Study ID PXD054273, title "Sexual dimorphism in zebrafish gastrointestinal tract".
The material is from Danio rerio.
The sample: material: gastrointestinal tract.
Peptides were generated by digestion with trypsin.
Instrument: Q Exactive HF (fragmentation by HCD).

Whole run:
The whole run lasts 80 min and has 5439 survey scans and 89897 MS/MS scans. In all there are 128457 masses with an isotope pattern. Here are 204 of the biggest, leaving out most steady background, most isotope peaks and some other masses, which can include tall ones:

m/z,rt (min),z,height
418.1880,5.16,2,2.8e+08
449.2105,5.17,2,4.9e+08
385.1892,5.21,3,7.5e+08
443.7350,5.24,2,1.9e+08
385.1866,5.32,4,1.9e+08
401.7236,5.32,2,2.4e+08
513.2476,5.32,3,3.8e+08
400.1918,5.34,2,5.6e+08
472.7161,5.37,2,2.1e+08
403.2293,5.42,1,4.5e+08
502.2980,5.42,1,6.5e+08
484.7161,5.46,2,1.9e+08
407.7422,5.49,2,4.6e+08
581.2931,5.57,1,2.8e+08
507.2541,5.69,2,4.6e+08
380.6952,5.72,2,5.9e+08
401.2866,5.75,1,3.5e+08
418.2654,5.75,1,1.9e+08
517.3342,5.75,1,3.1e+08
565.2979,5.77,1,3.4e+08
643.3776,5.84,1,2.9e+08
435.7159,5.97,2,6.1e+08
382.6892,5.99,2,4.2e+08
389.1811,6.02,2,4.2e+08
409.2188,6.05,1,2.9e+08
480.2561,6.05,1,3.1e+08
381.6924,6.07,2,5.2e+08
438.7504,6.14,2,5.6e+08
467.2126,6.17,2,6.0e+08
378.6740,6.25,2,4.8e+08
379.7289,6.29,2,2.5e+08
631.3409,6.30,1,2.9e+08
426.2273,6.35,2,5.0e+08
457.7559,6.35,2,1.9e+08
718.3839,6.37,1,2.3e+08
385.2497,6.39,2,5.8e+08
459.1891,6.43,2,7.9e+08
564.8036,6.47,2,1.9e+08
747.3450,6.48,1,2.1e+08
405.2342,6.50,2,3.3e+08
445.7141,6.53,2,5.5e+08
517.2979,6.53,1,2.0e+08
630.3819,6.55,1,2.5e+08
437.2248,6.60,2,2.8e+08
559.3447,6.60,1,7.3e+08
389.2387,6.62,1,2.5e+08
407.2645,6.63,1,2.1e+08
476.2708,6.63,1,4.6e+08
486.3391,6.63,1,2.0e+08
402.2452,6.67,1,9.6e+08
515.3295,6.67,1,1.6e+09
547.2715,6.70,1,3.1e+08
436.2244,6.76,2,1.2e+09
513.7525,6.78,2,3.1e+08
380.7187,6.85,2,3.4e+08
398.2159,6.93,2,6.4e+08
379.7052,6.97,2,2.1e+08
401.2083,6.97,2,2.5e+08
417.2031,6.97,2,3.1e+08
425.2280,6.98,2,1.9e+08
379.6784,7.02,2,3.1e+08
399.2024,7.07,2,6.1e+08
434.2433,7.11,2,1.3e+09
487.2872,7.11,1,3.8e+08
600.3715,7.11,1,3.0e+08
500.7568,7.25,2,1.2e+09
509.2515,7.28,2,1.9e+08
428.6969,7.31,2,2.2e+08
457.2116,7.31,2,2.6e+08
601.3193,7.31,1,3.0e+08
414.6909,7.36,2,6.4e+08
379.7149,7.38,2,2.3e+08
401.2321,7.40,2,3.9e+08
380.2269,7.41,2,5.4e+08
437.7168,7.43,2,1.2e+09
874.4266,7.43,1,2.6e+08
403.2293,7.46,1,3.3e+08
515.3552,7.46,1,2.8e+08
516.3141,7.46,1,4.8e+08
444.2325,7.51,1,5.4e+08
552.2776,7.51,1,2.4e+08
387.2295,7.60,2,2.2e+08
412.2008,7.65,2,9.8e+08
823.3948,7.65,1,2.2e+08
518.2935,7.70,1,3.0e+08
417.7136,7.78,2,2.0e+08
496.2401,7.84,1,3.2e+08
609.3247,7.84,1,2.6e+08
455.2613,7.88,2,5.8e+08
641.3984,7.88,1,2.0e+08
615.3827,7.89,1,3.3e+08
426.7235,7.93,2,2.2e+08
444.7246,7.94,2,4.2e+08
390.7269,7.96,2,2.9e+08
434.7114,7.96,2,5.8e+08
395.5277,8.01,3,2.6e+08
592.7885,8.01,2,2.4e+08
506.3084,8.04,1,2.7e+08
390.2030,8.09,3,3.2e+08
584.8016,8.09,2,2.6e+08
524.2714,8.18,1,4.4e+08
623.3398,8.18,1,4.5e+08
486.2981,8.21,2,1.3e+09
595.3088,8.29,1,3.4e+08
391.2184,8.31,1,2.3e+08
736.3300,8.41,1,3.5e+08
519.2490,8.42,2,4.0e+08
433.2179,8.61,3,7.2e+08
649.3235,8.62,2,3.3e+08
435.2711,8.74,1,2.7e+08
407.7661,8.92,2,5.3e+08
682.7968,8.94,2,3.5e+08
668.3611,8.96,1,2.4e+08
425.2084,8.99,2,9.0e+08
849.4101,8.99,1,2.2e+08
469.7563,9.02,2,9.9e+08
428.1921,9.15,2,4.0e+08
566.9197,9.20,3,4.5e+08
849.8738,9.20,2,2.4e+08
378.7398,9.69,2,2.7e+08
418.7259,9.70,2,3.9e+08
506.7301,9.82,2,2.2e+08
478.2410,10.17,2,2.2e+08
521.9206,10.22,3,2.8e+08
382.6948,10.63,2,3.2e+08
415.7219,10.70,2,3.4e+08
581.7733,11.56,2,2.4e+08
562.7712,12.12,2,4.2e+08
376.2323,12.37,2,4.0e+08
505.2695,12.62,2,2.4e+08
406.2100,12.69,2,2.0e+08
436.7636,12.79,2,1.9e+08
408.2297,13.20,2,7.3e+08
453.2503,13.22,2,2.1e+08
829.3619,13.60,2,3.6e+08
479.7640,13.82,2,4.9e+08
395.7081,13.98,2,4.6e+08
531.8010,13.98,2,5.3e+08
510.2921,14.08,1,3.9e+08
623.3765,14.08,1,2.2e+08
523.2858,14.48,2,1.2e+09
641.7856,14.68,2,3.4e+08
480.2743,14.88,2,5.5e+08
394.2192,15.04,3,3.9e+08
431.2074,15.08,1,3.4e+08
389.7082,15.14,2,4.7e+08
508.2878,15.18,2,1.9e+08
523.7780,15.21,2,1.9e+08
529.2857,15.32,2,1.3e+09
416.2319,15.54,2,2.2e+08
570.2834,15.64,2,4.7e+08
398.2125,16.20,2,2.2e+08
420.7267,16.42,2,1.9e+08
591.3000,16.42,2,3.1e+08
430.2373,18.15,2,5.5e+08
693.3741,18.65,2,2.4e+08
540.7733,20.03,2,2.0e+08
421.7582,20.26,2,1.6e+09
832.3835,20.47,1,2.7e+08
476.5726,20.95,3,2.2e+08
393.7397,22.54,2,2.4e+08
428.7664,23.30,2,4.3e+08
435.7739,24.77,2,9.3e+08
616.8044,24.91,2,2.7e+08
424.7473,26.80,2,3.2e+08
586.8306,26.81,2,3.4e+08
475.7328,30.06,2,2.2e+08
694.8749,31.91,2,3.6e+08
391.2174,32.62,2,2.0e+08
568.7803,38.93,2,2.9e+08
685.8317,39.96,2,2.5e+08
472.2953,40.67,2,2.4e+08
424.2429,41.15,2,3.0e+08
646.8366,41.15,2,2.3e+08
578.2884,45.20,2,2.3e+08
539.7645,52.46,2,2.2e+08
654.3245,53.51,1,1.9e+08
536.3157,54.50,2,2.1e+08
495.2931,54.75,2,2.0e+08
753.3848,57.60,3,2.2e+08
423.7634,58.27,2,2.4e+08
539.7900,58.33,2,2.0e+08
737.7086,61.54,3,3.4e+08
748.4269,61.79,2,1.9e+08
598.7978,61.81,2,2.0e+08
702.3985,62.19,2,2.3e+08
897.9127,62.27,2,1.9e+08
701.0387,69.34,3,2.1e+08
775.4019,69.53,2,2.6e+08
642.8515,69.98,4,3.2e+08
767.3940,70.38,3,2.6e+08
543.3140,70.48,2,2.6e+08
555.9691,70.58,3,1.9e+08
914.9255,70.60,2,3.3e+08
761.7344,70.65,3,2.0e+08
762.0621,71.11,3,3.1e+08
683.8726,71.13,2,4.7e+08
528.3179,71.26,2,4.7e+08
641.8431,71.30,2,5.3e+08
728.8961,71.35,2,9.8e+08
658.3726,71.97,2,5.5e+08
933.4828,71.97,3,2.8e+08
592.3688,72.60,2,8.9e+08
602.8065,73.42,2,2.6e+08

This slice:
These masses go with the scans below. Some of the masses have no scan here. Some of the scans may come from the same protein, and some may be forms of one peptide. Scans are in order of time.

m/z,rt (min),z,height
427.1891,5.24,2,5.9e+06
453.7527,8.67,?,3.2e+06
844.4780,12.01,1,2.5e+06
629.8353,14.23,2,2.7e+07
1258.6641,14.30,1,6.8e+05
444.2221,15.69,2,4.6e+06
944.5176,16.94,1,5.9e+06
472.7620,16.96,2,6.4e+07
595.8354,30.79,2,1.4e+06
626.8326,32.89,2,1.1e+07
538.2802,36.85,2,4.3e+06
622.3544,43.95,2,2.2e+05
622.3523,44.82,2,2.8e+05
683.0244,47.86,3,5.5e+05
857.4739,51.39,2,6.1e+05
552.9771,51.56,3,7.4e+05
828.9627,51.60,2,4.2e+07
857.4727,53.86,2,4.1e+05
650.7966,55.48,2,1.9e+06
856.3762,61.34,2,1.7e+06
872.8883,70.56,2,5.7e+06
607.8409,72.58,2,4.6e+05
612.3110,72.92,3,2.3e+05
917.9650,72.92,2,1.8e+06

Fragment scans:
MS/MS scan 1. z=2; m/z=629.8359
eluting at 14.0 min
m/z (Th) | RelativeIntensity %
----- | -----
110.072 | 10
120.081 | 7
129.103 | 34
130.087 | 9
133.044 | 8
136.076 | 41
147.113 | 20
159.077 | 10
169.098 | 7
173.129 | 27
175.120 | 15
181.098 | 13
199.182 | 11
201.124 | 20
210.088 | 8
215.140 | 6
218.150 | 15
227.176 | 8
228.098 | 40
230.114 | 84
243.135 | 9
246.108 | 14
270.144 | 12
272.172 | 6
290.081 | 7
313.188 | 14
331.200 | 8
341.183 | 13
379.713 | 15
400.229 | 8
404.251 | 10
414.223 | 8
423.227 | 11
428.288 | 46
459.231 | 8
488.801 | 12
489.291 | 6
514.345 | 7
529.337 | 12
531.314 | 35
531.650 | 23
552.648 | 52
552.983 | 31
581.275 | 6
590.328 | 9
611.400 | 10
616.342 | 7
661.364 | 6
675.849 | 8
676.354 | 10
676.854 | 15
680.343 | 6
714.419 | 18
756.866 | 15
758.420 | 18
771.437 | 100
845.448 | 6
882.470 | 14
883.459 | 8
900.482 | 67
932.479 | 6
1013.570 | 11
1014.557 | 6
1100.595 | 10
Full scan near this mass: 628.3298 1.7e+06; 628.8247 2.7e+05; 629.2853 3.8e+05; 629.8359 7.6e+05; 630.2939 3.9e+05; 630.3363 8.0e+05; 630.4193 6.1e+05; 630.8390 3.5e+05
Peaks accounted for: 129.103 is y1-H2O | 130.087 is y1-NH3 | 147.113 is y1 | 159.077 is b2 | 201.124 is y2-NH3 | 218.150 is y2 | 228.098 is b3-H2O | 246.108 is b3 | 341.183 is b4-H2O | 428.288 is y4 | 529.337 is y5 | 714.419 is y7 | 771.437 is y8 | 882.470 is y9-H2O | 883.459 is y9-NH3 | 900.482 is y9 | 1013.570 is y10 | 1100.595 is y11
First choice: ASSLEGGQTPIAK - confident
From: a variant or close relative of Sodium/potassium-transporting ATPase subunit alpha (atp1a1a.1, Q9DGL6)

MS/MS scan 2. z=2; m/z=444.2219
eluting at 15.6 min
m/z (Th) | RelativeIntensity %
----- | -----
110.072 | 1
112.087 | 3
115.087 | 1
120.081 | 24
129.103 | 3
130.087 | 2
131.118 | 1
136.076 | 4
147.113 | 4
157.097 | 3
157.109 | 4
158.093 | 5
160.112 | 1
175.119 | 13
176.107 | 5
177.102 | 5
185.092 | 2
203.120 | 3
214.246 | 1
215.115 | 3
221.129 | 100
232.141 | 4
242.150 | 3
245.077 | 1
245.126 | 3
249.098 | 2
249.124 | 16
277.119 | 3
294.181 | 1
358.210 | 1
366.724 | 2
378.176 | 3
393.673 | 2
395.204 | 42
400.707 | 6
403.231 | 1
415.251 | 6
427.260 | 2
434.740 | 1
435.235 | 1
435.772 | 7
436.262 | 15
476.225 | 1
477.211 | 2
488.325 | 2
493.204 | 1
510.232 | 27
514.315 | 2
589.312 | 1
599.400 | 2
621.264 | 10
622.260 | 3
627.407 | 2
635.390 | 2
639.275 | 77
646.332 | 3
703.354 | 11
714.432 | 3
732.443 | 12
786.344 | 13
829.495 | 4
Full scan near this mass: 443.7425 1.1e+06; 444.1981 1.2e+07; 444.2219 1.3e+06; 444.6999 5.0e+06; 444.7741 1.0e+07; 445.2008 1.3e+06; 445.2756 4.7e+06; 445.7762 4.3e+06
Peaks accounted for: 112.087 is immonium R-NH3 | 157.097 is a2 | 157.109 is y1-H2O | 158.093 is y1-NH3 | 175.119 is y1 | 185.092 is b2 | 400.707 is y7++ | 403.231 is y3 | 589.312 is y4 | 646.332 is y5 | 703.354 is y6
First choice: SPGGWVER - probable
From: Sodium/potassium-transporting ATPase subunit alpha (atp1a1a.1, Q9DGL6)

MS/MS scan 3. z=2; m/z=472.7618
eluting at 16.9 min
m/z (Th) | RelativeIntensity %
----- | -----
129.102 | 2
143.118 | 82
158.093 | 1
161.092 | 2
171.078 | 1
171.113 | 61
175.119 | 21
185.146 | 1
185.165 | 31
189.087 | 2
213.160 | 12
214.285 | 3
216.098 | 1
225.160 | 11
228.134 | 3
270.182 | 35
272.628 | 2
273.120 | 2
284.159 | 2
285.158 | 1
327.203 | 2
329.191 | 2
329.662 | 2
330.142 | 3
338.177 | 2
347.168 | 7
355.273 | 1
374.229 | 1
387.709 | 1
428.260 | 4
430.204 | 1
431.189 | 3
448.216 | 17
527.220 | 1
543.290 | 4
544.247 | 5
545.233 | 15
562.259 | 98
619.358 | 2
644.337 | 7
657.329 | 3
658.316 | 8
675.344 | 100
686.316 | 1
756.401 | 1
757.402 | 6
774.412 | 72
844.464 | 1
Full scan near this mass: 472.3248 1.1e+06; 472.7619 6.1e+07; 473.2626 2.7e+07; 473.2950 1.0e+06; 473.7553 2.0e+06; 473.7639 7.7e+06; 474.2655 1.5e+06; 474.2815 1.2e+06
Peaks accounted for: 143.118 is a2 | 158.093 is y1-NH3 | 171.113 is b2 | 175.119 is y1 | 185.165 is int IV-CO | 213.160 is int IV | 216.098 is y4-NH3++ | 228.134 is int IN | 270.182 is b3 | 272.628 is y5-H2O++ | 273.120 is y2-NH3 | 327.203 is int VIN | 329.662 is y6-NH3++ | 330.142 is y3-NH3 | 338.177 is y6++ | 347.168 is y3 | 387.709 is y7++ | 430.204 is y4-H2O | 431.189 is y4-NH3 | 448.216 is y4 | 544.247 is y5-H2O | 545.233 is y5-NH3 | 562.259 is y5 | 657.329 is y6-H2O | 658.316 is y6-NH3 | 675.344 is y6 | 756.401 is y7-H2O | 774.412 is y7
First choice: GIVINTGDR - confident
From: Sodium/potassium-transporting ATPase subunit alpha (atp1a1a.1, Q9DGL6)

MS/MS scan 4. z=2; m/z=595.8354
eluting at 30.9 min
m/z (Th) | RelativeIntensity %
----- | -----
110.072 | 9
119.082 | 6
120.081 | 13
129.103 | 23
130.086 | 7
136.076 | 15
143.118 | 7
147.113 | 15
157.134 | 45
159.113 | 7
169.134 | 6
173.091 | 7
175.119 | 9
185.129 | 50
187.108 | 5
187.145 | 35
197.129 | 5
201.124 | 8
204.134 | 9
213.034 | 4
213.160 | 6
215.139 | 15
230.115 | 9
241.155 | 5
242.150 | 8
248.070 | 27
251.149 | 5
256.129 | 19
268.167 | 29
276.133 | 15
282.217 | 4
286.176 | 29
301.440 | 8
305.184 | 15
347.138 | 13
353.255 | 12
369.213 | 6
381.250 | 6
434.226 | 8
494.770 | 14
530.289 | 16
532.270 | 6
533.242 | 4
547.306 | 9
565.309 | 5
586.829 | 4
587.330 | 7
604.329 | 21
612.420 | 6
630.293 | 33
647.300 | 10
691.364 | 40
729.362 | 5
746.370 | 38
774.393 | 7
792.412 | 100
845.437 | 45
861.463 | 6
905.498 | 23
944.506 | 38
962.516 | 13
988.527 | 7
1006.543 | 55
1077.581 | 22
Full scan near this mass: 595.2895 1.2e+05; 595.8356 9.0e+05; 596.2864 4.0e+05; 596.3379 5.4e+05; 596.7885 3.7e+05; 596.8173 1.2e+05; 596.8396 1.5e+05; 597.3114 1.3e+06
Peaks accounted for: 129.103 is y1-H2O | 130.086 is y1-NH3 | 147.113 is y1 | 157.134 is a2 | 173.091 is int AT | 185.129 is b2 | 187.108 is y2-NH3 | 187.145 is int TL-CO | 197.129 is int TL-H2O | 204.134 is y2 | 215.139 is int TL | 268.167 is b3-H2O | 286.176 is b3 | 305.184 is y3 | 381.250 is b4-H2O | 434.226 is y4 | 494.770 is y10-H2O++ | 547.306 is y5 | 586.829 is precursor-H2O++ | 604.329 is y6 | 691.364 is y7 | 774.393 is y8-H2O | 792.412 is y8 | 905.498 is y9 | 988.527 is y10-H2O | 1006.543 is y10 | 1077.581 is y11
First choice: IATLTSGLETGK - confident
From: a variant or close relative of Sodium/potassium-transporting ATPase subunit alpha (atp1a1a.1, Q9DGL6)

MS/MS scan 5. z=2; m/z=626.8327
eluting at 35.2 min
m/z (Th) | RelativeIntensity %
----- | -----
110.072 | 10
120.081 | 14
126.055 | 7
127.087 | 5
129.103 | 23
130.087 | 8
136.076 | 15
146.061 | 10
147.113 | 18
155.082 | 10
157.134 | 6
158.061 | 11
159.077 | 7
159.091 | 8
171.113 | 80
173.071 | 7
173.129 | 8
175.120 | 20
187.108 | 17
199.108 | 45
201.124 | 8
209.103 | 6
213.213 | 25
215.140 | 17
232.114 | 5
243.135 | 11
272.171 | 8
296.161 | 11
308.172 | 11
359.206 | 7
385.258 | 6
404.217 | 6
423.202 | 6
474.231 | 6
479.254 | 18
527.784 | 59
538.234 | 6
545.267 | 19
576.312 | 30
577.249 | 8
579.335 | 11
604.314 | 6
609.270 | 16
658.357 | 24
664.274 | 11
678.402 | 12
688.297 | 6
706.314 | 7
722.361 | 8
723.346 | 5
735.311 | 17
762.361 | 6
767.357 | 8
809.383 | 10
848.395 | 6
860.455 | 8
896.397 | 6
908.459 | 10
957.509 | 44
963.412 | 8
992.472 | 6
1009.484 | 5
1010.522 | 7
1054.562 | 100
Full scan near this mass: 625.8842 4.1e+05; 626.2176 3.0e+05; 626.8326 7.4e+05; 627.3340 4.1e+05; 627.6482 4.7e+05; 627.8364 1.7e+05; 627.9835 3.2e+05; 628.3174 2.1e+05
Peaks accounted for: 129.103 is y1-H2O | 130.087 is y1-NH3 | 147.113 is y1 | 159.091 is immonium W | 171.113 is a2 | 199.108 is b2 | 296.161 is b3 | 479.254 is y8++ | 527.784 is y9++ | 576.312 is y10++ | 658.357 is y5 | 860.455 is y7 | 957.509 is y8 | 1054.562 is y9
First choice: TPPPTTPEWVK - confident
From: Sodium/potassium-transporting ATPase subunit alpha (atp1a1a.1, Q9DGL6)

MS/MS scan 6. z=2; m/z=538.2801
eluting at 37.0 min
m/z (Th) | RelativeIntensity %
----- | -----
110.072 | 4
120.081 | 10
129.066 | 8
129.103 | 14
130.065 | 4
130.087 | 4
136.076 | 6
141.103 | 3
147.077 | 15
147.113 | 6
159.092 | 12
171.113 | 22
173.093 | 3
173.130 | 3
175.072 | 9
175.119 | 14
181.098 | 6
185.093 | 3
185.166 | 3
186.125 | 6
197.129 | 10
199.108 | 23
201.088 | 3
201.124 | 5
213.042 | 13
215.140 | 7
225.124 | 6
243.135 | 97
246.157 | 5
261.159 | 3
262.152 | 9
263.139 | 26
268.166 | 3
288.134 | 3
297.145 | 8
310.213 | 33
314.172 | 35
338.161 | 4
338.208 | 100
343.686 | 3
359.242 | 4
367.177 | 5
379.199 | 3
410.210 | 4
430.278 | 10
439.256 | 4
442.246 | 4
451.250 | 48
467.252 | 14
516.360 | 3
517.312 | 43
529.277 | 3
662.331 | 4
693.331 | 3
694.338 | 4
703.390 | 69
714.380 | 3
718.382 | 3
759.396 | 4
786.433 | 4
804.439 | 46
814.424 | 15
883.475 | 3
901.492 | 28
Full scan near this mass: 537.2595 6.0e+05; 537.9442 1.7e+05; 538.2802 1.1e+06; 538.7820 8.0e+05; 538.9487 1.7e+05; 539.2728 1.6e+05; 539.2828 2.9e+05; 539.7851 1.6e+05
Peaks accounted for: 147.077 is a2 | 159.092 is immonium W | 175.072 is b2 | 175.119 is y1 | 246.157 is y2 | 343.686 is y6-NH3++ | 359.242 is y3 | 430.278 is y4 | 442.246 is y8-H2O++ | 451.250 is y8++ | 517.312 is y5 | 529.277 is precursor-H2O++ | 703.390 is y6 | 786.433 is y7-H2O | 804.439 is y7 | 883.475 is y8-H2O | 901.492 is y8
First choice: SSPTWSALAR - confident
From: a variant or close relative of Sodium/potassium-transporting ATPase subunit alpha (atp1a1a.1, Q9DGL6)

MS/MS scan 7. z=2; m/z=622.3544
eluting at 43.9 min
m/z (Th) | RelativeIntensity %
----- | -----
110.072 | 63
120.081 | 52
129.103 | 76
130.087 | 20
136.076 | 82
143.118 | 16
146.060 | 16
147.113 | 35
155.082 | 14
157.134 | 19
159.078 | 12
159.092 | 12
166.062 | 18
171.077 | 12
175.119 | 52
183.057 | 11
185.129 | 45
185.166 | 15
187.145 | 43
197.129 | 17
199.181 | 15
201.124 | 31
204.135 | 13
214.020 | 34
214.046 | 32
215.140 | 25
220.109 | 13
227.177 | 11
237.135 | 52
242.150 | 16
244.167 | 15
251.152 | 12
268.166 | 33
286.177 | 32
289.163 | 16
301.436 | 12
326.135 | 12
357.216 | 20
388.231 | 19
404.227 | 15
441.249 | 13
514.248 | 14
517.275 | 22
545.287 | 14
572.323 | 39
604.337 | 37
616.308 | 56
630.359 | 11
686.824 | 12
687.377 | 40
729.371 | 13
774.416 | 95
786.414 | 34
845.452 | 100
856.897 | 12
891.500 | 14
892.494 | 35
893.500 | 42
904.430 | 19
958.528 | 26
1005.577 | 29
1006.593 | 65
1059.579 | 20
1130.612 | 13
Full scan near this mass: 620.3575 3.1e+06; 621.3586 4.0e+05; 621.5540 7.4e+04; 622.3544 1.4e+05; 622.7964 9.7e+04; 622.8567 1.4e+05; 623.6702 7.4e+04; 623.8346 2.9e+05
Peaks accounted for: no assignments
First choice: unknown

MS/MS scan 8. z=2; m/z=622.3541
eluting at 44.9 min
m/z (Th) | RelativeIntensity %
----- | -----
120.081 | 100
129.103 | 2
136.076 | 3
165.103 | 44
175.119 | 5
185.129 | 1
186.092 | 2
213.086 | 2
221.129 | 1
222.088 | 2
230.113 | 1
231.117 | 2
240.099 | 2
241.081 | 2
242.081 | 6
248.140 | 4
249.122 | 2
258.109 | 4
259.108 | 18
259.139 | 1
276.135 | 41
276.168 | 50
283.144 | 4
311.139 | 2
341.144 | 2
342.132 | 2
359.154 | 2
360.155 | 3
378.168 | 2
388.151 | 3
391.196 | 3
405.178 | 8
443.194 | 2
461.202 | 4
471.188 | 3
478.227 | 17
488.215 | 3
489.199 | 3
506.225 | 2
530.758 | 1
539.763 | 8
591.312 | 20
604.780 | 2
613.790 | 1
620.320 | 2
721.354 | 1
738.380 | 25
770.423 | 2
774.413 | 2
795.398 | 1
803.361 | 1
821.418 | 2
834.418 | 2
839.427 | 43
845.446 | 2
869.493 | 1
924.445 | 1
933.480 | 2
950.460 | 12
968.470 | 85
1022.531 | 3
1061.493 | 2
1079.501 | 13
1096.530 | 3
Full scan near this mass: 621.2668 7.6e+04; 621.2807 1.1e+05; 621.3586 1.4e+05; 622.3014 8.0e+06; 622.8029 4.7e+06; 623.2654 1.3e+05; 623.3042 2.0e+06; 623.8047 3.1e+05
Peaks accounted for: no assignments
First choice: unassigned

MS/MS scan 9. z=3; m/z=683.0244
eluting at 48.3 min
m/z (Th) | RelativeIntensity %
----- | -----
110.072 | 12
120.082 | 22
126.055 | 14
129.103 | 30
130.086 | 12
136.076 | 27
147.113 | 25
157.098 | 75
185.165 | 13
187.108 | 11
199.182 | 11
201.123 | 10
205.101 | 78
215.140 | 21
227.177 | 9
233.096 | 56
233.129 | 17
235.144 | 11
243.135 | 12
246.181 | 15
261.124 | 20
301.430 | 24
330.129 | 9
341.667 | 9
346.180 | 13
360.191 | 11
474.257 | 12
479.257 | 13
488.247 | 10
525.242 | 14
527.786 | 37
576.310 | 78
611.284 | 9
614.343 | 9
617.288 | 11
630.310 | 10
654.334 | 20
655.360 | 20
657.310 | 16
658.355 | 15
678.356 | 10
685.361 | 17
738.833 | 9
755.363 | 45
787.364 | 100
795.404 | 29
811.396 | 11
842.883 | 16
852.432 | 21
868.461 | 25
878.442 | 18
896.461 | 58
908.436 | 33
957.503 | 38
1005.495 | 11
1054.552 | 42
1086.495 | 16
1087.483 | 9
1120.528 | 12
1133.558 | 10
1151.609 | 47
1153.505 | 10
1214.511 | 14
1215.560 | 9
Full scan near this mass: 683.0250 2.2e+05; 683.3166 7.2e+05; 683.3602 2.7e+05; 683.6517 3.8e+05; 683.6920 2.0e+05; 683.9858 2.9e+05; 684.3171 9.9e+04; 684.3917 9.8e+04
Relative to scan 5, the neutral mass is about 794.40 Da heavier. Shared peaks include that scan's y1, y5, y8, y8++, y9, y9++ and y10++.
Peaks accounted for: 129.103 is y1-H2O | 130.086 is y1-NH3 | 147.113 is y1 | 246.181 is y2 | 341.667 is b7++ | 479.257 is y8++ | 488.247 is b10-H2O++ | 527.786 is y9++ | 576.310 is y10++ | 611.284 is b6 | 658.355 is y5 | 795.404 is b8 | 868.461 is a9 | 878.442 is b9-H2O | 896.461 is b9 | 957.503 is y8 | 1054.552 is y9 | 1151.609 is y10
First choice: ARDGPNALTPPPTTPEWVK - confident
From: Sodium/potassium-transporting ATPase subunit alpha (atp1a1a.1, Q9DGL6)

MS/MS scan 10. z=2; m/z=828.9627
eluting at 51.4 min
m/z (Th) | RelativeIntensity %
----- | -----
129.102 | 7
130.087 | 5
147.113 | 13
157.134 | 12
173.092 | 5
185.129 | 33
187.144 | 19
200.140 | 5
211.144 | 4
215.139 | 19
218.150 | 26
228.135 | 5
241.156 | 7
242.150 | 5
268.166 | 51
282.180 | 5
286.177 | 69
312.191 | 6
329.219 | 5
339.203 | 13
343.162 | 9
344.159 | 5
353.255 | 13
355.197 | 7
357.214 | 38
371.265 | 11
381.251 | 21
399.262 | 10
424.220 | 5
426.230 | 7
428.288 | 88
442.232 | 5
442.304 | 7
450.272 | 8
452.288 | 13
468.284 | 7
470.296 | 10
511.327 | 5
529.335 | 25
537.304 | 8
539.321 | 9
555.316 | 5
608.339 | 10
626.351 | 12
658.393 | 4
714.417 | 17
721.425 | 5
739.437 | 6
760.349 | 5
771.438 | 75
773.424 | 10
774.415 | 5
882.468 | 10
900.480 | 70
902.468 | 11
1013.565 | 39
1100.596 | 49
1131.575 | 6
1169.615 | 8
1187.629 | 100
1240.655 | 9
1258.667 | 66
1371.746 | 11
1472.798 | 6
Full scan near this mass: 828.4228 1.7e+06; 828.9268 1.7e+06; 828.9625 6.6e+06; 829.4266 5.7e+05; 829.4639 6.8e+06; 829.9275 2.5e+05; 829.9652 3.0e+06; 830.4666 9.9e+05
Compared with scan 1, the neutral mass is about 398.25 Da heavier. Recurring here: that scan's y2, y4, y5, y7, y8, y9, y10 and y11.
Peaks accounted for: 129.102 is y1-H2O | 130.087 is y1-NH3 | 147.113 is y1 | 157.134 is a2 | 173.092 is int AT | 185.129 is b2 | 187.144 is int TL-CO | 200.140 is y2-H2O | 211.144 is int PI | 215.139 is int TL | 218.150 is y2 | 268.166 is b3-H2O | 282.180 is int PIA | 286.177 is b3 | 312.191 is int TPI | 344.159 is int GGQT | 357.214 is int ATLA | 371.265 is a4 | 381.251 is b4-H2O | 399.262 is b4 | 428.288 is y4 | 442.232 is y9-NH3++ | 442.304 is a5 | 452.288 is b5-H2O | 470.296 is b5 | 511.327 is y5-H2O | 529.335 is y5 | 539.321 is b6-H2O | 626.351 is b7-H2O | 714.417 is y7 | 739.437 is b8-H2O | 771.438 is y8 | 882.468 is y9-H2O | 900.480 is y9 | 1013.565 is y10 | 1100.596 is y11 | 1169.615 is y12-H2O | 1187.629 is y12 | 1240.655 is y13-H2O | 1258.667 is y13 | 1371.746 is y14 | 1472.798 is y15
First choice: IATLASSLEGGQTPIAK - confident
From: a variant or close relative of Sodium/potassium-transporting ATPase subunit alpha (atp1a1a.1, Q9DGL6)

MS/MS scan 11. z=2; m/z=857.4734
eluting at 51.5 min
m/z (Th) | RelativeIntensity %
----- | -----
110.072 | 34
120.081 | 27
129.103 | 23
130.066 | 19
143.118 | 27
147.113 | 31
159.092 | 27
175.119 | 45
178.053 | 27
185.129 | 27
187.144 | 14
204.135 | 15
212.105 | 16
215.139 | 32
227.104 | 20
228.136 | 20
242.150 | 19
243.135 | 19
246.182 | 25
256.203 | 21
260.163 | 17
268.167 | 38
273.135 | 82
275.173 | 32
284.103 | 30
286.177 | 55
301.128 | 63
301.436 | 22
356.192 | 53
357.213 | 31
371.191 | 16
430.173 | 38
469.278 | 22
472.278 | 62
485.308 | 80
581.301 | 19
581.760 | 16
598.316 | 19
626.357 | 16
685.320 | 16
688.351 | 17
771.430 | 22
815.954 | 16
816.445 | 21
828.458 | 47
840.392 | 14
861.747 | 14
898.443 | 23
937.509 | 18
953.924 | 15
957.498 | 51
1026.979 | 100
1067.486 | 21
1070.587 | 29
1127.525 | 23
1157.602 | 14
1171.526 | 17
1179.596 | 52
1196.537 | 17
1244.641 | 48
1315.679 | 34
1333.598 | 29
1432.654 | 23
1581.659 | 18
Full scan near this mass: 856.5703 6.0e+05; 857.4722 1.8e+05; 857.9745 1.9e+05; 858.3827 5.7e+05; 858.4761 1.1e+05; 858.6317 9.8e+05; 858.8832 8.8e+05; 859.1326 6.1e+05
Peaks accounted for: no assignments
First choice: none found

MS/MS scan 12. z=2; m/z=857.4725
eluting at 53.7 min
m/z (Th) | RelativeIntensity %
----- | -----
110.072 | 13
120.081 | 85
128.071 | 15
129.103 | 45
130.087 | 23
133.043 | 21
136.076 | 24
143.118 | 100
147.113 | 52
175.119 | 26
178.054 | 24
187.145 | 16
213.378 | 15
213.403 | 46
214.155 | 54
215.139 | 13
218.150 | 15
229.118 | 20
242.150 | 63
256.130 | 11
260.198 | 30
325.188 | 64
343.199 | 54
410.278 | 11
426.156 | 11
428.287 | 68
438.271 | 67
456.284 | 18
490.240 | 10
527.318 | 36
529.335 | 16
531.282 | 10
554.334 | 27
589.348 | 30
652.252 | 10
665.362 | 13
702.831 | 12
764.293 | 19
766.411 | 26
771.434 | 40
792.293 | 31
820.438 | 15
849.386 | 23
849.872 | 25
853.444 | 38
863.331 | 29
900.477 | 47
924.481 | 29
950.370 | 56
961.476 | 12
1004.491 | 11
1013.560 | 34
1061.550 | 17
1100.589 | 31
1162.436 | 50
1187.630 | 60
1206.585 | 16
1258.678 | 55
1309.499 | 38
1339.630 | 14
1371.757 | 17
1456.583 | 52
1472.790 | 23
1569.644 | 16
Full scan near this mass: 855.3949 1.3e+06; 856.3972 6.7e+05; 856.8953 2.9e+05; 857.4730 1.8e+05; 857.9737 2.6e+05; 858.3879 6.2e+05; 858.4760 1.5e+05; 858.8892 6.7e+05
Relative to scan 10, this peptide measures about 57.02 Da heavier. Shared peaks include that scan's y8, y9, y10, y11, y12, y13, y14 and y15. Shifted by that mass: that scan's b2 to 242.150, b3 to 343.199, b4 to 456.284, b5 to 527.318.
Peaks accounted for: 129.103 is y1-H2O | 130.087 is y1-NH3 | 143.118 is a1 | 147.113 is y1 | 187.145 is int TL-CO | 214.155 is a2 | 215.139 is int TL | 218.150 is y2 | 242.150 is b2 | 325.188 is b3-H2O | 343.199 is b3 | 410.278 is y4-H2O | 428.287 is y4 | 438.271 is b4-H2O | 456.284 is b4 | 527.318 is b5 | 529.335 is y5 | 771.434 is y8 | 900.477 is y9 | 1013.560 is y10 | 1100.589 is y11 | 1187.630 is y12 | 1258.678 is y13 | 1371.757 is y14 | 1472.790 is y15
First choice: [Carbamidomethyl]-IATLASSLEGGQTPIAK - likely
From: a variant or close relative of Sodium/potassium-transporting ATPase subunit alpha (atp1a1a.1, Q9DGL6), if the peptide is right

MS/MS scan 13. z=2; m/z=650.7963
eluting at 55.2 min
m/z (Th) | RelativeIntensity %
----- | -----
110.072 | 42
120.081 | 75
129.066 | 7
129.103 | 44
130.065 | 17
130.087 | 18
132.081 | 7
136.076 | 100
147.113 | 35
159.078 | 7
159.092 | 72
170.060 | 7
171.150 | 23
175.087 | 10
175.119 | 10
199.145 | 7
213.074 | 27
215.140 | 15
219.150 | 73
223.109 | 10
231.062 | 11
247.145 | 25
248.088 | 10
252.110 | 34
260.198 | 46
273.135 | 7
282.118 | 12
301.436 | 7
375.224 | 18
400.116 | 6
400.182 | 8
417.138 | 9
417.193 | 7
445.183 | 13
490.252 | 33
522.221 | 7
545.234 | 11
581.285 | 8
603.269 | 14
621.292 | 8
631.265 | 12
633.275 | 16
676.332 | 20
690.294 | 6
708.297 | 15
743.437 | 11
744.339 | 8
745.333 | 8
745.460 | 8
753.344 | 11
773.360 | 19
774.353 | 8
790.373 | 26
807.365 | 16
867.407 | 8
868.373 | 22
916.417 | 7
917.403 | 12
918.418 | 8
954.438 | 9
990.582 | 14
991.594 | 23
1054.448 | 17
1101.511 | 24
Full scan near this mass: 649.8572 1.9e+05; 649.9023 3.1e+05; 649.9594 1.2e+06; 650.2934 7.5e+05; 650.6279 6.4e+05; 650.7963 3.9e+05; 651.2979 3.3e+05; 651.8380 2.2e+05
Peaks accounted for: 120.081 is immonium F | 136.076 is immonium Y | 159.092 is immonium W | 219.150 is a2 | 231.062 is y2-NH3 | 247.145 is b2 | 248.088 is y2 | 522.221 is int DDKY | 545.234 is int WDDK | 621.292 is y5-NH3 | 753.344 is y6 | 773.360 is b6-H2O | 774.353 is b6-NH3 | 868.373 is y7 | 954.438 is b7 | 1054.448 is y8
First choice: VFWDDKYVND - likely
From: Sodium/potassium-transporting ATPase subunit alpha (atp1a1a.1, Q9DGL6), if the peptide is right

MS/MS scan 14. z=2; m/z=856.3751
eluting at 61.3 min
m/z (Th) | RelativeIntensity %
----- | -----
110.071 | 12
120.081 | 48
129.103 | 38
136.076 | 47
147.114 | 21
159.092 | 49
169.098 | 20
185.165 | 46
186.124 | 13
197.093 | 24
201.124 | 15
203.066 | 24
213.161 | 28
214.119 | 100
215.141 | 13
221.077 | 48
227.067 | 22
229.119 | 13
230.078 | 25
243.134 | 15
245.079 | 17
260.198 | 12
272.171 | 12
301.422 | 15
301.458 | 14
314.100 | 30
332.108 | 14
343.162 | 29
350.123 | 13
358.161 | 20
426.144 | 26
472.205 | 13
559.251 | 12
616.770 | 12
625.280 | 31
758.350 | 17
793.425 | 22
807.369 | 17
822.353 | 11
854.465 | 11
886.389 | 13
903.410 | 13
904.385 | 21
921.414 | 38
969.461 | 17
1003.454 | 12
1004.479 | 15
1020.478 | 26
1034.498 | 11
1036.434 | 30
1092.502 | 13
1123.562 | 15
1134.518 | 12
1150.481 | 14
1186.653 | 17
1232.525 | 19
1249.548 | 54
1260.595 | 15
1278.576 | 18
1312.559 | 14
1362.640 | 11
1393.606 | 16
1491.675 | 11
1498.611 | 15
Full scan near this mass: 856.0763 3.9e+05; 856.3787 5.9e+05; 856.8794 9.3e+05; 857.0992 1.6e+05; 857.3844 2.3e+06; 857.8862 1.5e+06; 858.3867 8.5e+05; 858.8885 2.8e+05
Peaks accounted for: 136.076 is immonium Y | 159.092 is immonium W | 186.124 is a2 | 197.093 is b2-NH3 | 201.124 is int DL-CO | 203.066 is y2-H2O | 214.119 is b2 | 215.141 is int LE-CO | 221.077 is y2 | 227.067 is int ED-H2O | 229.119 is int DL | 230.078 is int ND | 243.134 is int LE | 245.079 is int ED | 332.108 is y3-H2O | 343.162 is int NDL | 350.123 is y3 | 358.161 is int DLE | 472.205 is int NDLE | 559.251 is b9-NH3++ | 616.770 is b10-NH3++ | 625.280 is b10++ | 758.350 is b6 | 903.410 is b7-H2O | 904.385 is b7-NH3 | 921.414 is b7 | 1003.454 is b8-NH3 | 1020.478 is b8 | 1134.518 is b9 | 1232.525 is b10-NH3 | 1249.548 is b10 | 1312.559 is y11 | 1362.640 is b11 | 1491.675 is b12
First choice: VNWDDKYVNDLEDS - confident
From: a variant or close relative of Sodium/potassium-transporting ATPase subunit alpha (atp1a1a.1, Q9DGL6)

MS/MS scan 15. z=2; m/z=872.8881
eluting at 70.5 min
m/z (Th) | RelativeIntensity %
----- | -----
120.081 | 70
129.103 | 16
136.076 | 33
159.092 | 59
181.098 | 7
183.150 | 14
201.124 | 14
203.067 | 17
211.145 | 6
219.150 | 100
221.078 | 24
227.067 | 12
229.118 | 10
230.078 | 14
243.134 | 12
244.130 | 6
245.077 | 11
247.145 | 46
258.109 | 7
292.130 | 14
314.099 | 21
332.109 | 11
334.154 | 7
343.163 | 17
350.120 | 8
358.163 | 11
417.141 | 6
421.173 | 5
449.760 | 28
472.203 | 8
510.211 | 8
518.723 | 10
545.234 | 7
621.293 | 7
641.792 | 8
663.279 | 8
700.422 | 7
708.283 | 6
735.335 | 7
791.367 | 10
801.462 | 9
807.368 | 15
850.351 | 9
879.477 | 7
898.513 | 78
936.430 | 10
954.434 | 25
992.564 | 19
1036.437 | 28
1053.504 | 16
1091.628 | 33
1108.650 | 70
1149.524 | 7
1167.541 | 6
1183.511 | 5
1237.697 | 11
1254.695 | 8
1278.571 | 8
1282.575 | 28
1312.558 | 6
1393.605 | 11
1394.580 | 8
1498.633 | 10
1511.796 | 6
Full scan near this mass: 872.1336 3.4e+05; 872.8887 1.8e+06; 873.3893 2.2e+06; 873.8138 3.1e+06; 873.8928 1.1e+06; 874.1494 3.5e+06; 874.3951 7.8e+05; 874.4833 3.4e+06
Peaks accounted for: 120.081 is immonium F | 136.076 is immonium Y | 159.092 is immonium W | 201.124 is int DL-CO | 203.067 is y2-H2O | 219.150 is a2 | 221.078 is y2 | 227.067 is int ED-H2O | 229.118 is int DL | 230.078 is int ND | 243.134 is int LE | 244.130 is int DK | 245.077 is int ED | 247.145 is b2 | 332.109 is y3-H2O | 334.154 is int FW | 343.163 is int NDL | 350.120 is y3 | 358.163 is int DLE | 417.141 is int WDD | 472.203 is int NDLE | 545.234 is int WDDK | 641.792 is b10++ | 663.279 is b5 | 791.367 is b6 | 936.430 is b7-H2O | 954.434 is b7 | 1053.504 is b8 | 1167.541 is b9 | 1282.575 is b10 | 1312.558 is y11 | 1498.633 is y12
First choice: VFWDDKYVNDLEDS - confident
From: Sodium/potassium-transporting ATPase subunit alpha (atp1a1a.1, Q9DGL6)

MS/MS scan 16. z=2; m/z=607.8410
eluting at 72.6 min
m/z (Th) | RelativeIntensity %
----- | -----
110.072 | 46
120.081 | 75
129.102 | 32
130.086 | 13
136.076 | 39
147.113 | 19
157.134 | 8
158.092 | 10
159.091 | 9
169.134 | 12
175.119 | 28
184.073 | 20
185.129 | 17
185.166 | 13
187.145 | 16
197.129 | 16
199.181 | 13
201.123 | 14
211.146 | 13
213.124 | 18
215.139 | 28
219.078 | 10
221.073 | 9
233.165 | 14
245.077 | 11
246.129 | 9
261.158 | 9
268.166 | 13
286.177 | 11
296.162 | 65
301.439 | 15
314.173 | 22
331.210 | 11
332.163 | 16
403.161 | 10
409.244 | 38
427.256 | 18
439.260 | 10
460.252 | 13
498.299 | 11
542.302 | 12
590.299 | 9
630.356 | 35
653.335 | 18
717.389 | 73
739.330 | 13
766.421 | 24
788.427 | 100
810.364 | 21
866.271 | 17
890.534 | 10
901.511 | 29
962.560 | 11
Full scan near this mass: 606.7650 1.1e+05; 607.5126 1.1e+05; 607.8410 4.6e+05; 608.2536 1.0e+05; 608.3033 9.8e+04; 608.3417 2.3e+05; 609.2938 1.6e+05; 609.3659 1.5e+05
Peaks accounted for: 158.092 is y1-NH3 | 175.119 is y1 | 185.129 is a2 | 187.145 is int TL-CO | 197.129 is int TL-H2O | 213.124 is b2 | 215.139 is int TL | 286.177 is a3 | 296.162 is b3-H2O | 314.173 is b3 | 331.210 is y3 | 409.244 is b4-H2O | 427.256 is b4 | 460.252 is y4 | 630.356 is y6 | 717.389 is y7 | 788.427 is y8 | 901.511 is y9
First choice: [Formyl]-IATLASGLEVGR - probable
From: Sodium/potassium-transporting ATPase subunit alpha (atp1a1a.1, Q9DGL6)

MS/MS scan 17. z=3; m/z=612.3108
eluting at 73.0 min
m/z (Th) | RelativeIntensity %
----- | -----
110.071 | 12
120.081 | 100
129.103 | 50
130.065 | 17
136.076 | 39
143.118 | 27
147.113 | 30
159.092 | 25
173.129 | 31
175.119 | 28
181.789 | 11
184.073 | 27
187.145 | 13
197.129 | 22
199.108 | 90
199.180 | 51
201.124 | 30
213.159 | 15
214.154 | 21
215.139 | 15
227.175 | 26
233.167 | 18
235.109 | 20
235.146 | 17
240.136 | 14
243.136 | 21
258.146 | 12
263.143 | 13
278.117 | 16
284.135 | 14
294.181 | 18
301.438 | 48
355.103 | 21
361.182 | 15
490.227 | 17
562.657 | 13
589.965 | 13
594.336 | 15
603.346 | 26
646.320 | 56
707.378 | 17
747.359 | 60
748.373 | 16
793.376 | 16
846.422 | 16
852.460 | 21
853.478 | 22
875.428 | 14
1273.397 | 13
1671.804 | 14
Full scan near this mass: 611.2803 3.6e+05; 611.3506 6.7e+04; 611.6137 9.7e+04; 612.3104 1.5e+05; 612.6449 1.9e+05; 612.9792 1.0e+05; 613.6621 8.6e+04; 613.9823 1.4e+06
Peaks accounted for: 120.081 is immonium F | 175.119 is y1 | 199.180 is a2 | 227.175 is b2 | 240.136 is int VTG-H2O | 258.146 is int VTG | 361.182 is y3 | 490.227 is y4 | 646.320 is y6 | 747.359 is y7 | 846.422 is y8
First choice: LLDDNFASIVTGVEEGR - probable
From: Sodium/potassium-transporting ATPase subunit alpha (atp1a1a.1, Q9DGL6)

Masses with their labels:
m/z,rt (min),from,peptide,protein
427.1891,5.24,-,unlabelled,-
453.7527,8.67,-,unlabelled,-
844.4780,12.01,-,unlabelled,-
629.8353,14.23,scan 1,ASSLEGGQTPIAK,a variant or close relative of atp1a1a.1
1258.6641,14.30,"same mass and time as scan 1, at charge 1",ASSLEGGQTPIAK,a variant or close relative of atp1a1a.1
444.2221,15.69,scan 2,SPGGWVER,atp1a1a.1
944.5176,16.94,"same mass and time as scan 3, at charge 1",GIVINTGDR,atp1a1a.1
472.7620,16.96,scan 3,GIVINTGDR,atp1a1a.1
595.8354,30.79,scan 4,IATLTSGLETGK,a variant or close relative of atp1a1a.1
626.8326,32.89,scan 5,TPPPTTPEWVK,atp1a1a.1
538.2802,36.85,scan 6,SSPTWSALAR,a variant or close relative of atp1a1a.1
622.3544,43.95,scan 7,unlabelled,-
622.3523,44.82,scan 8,unlabelled,-
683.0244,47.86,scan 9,ARDGPNALTPPPTTPEWVK,atp1a1a.1
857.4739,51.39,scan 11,unlabelled,-
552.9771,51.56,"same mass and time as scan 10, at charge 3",IATLASSLEGGQTPIAK,a variant or close relative of atp1a1a.1
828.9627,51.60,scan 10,IATLASSLEGGQTPIAK,a variant or close relative of atp1a1a.1
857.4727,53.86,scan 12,[Carbamidomethyl]-IATLASSLEGGQTPIAK (uncertain),"a variant or close relative of atp1a1a.1, if the peptide is right"
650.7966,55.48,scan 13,VFWDDKYVND (uncertain),"atp1a1a.1, if the peptide is right"
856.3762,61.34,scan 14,VNWDDKYVNDLEDS,a variant or close relative of atp1a1a.1
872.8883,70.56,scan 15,VFWDDKYVNDLEDS,atp1a1a.1
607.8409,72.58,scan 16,[Formyl]-IATLASGLEVGR,atp1a1a.1
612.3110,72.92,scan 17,LLDDNFASIVTGVEEGR,atp1a1a.1
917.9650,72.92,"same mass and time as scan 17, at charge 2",LLDDNFASIVTGVEEGR,atp1a1a.1

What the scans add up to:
- Scans 1, 2, 3, 4, 5, 6, 9, 10, 14, 15, 16 and 17: 12 peptides of Sodium/potassium-transporting ATPase subunit alpha (atp1a1a.1, Q9DGL6) or of its close relatives. Scans 12 and 13 may belong here too.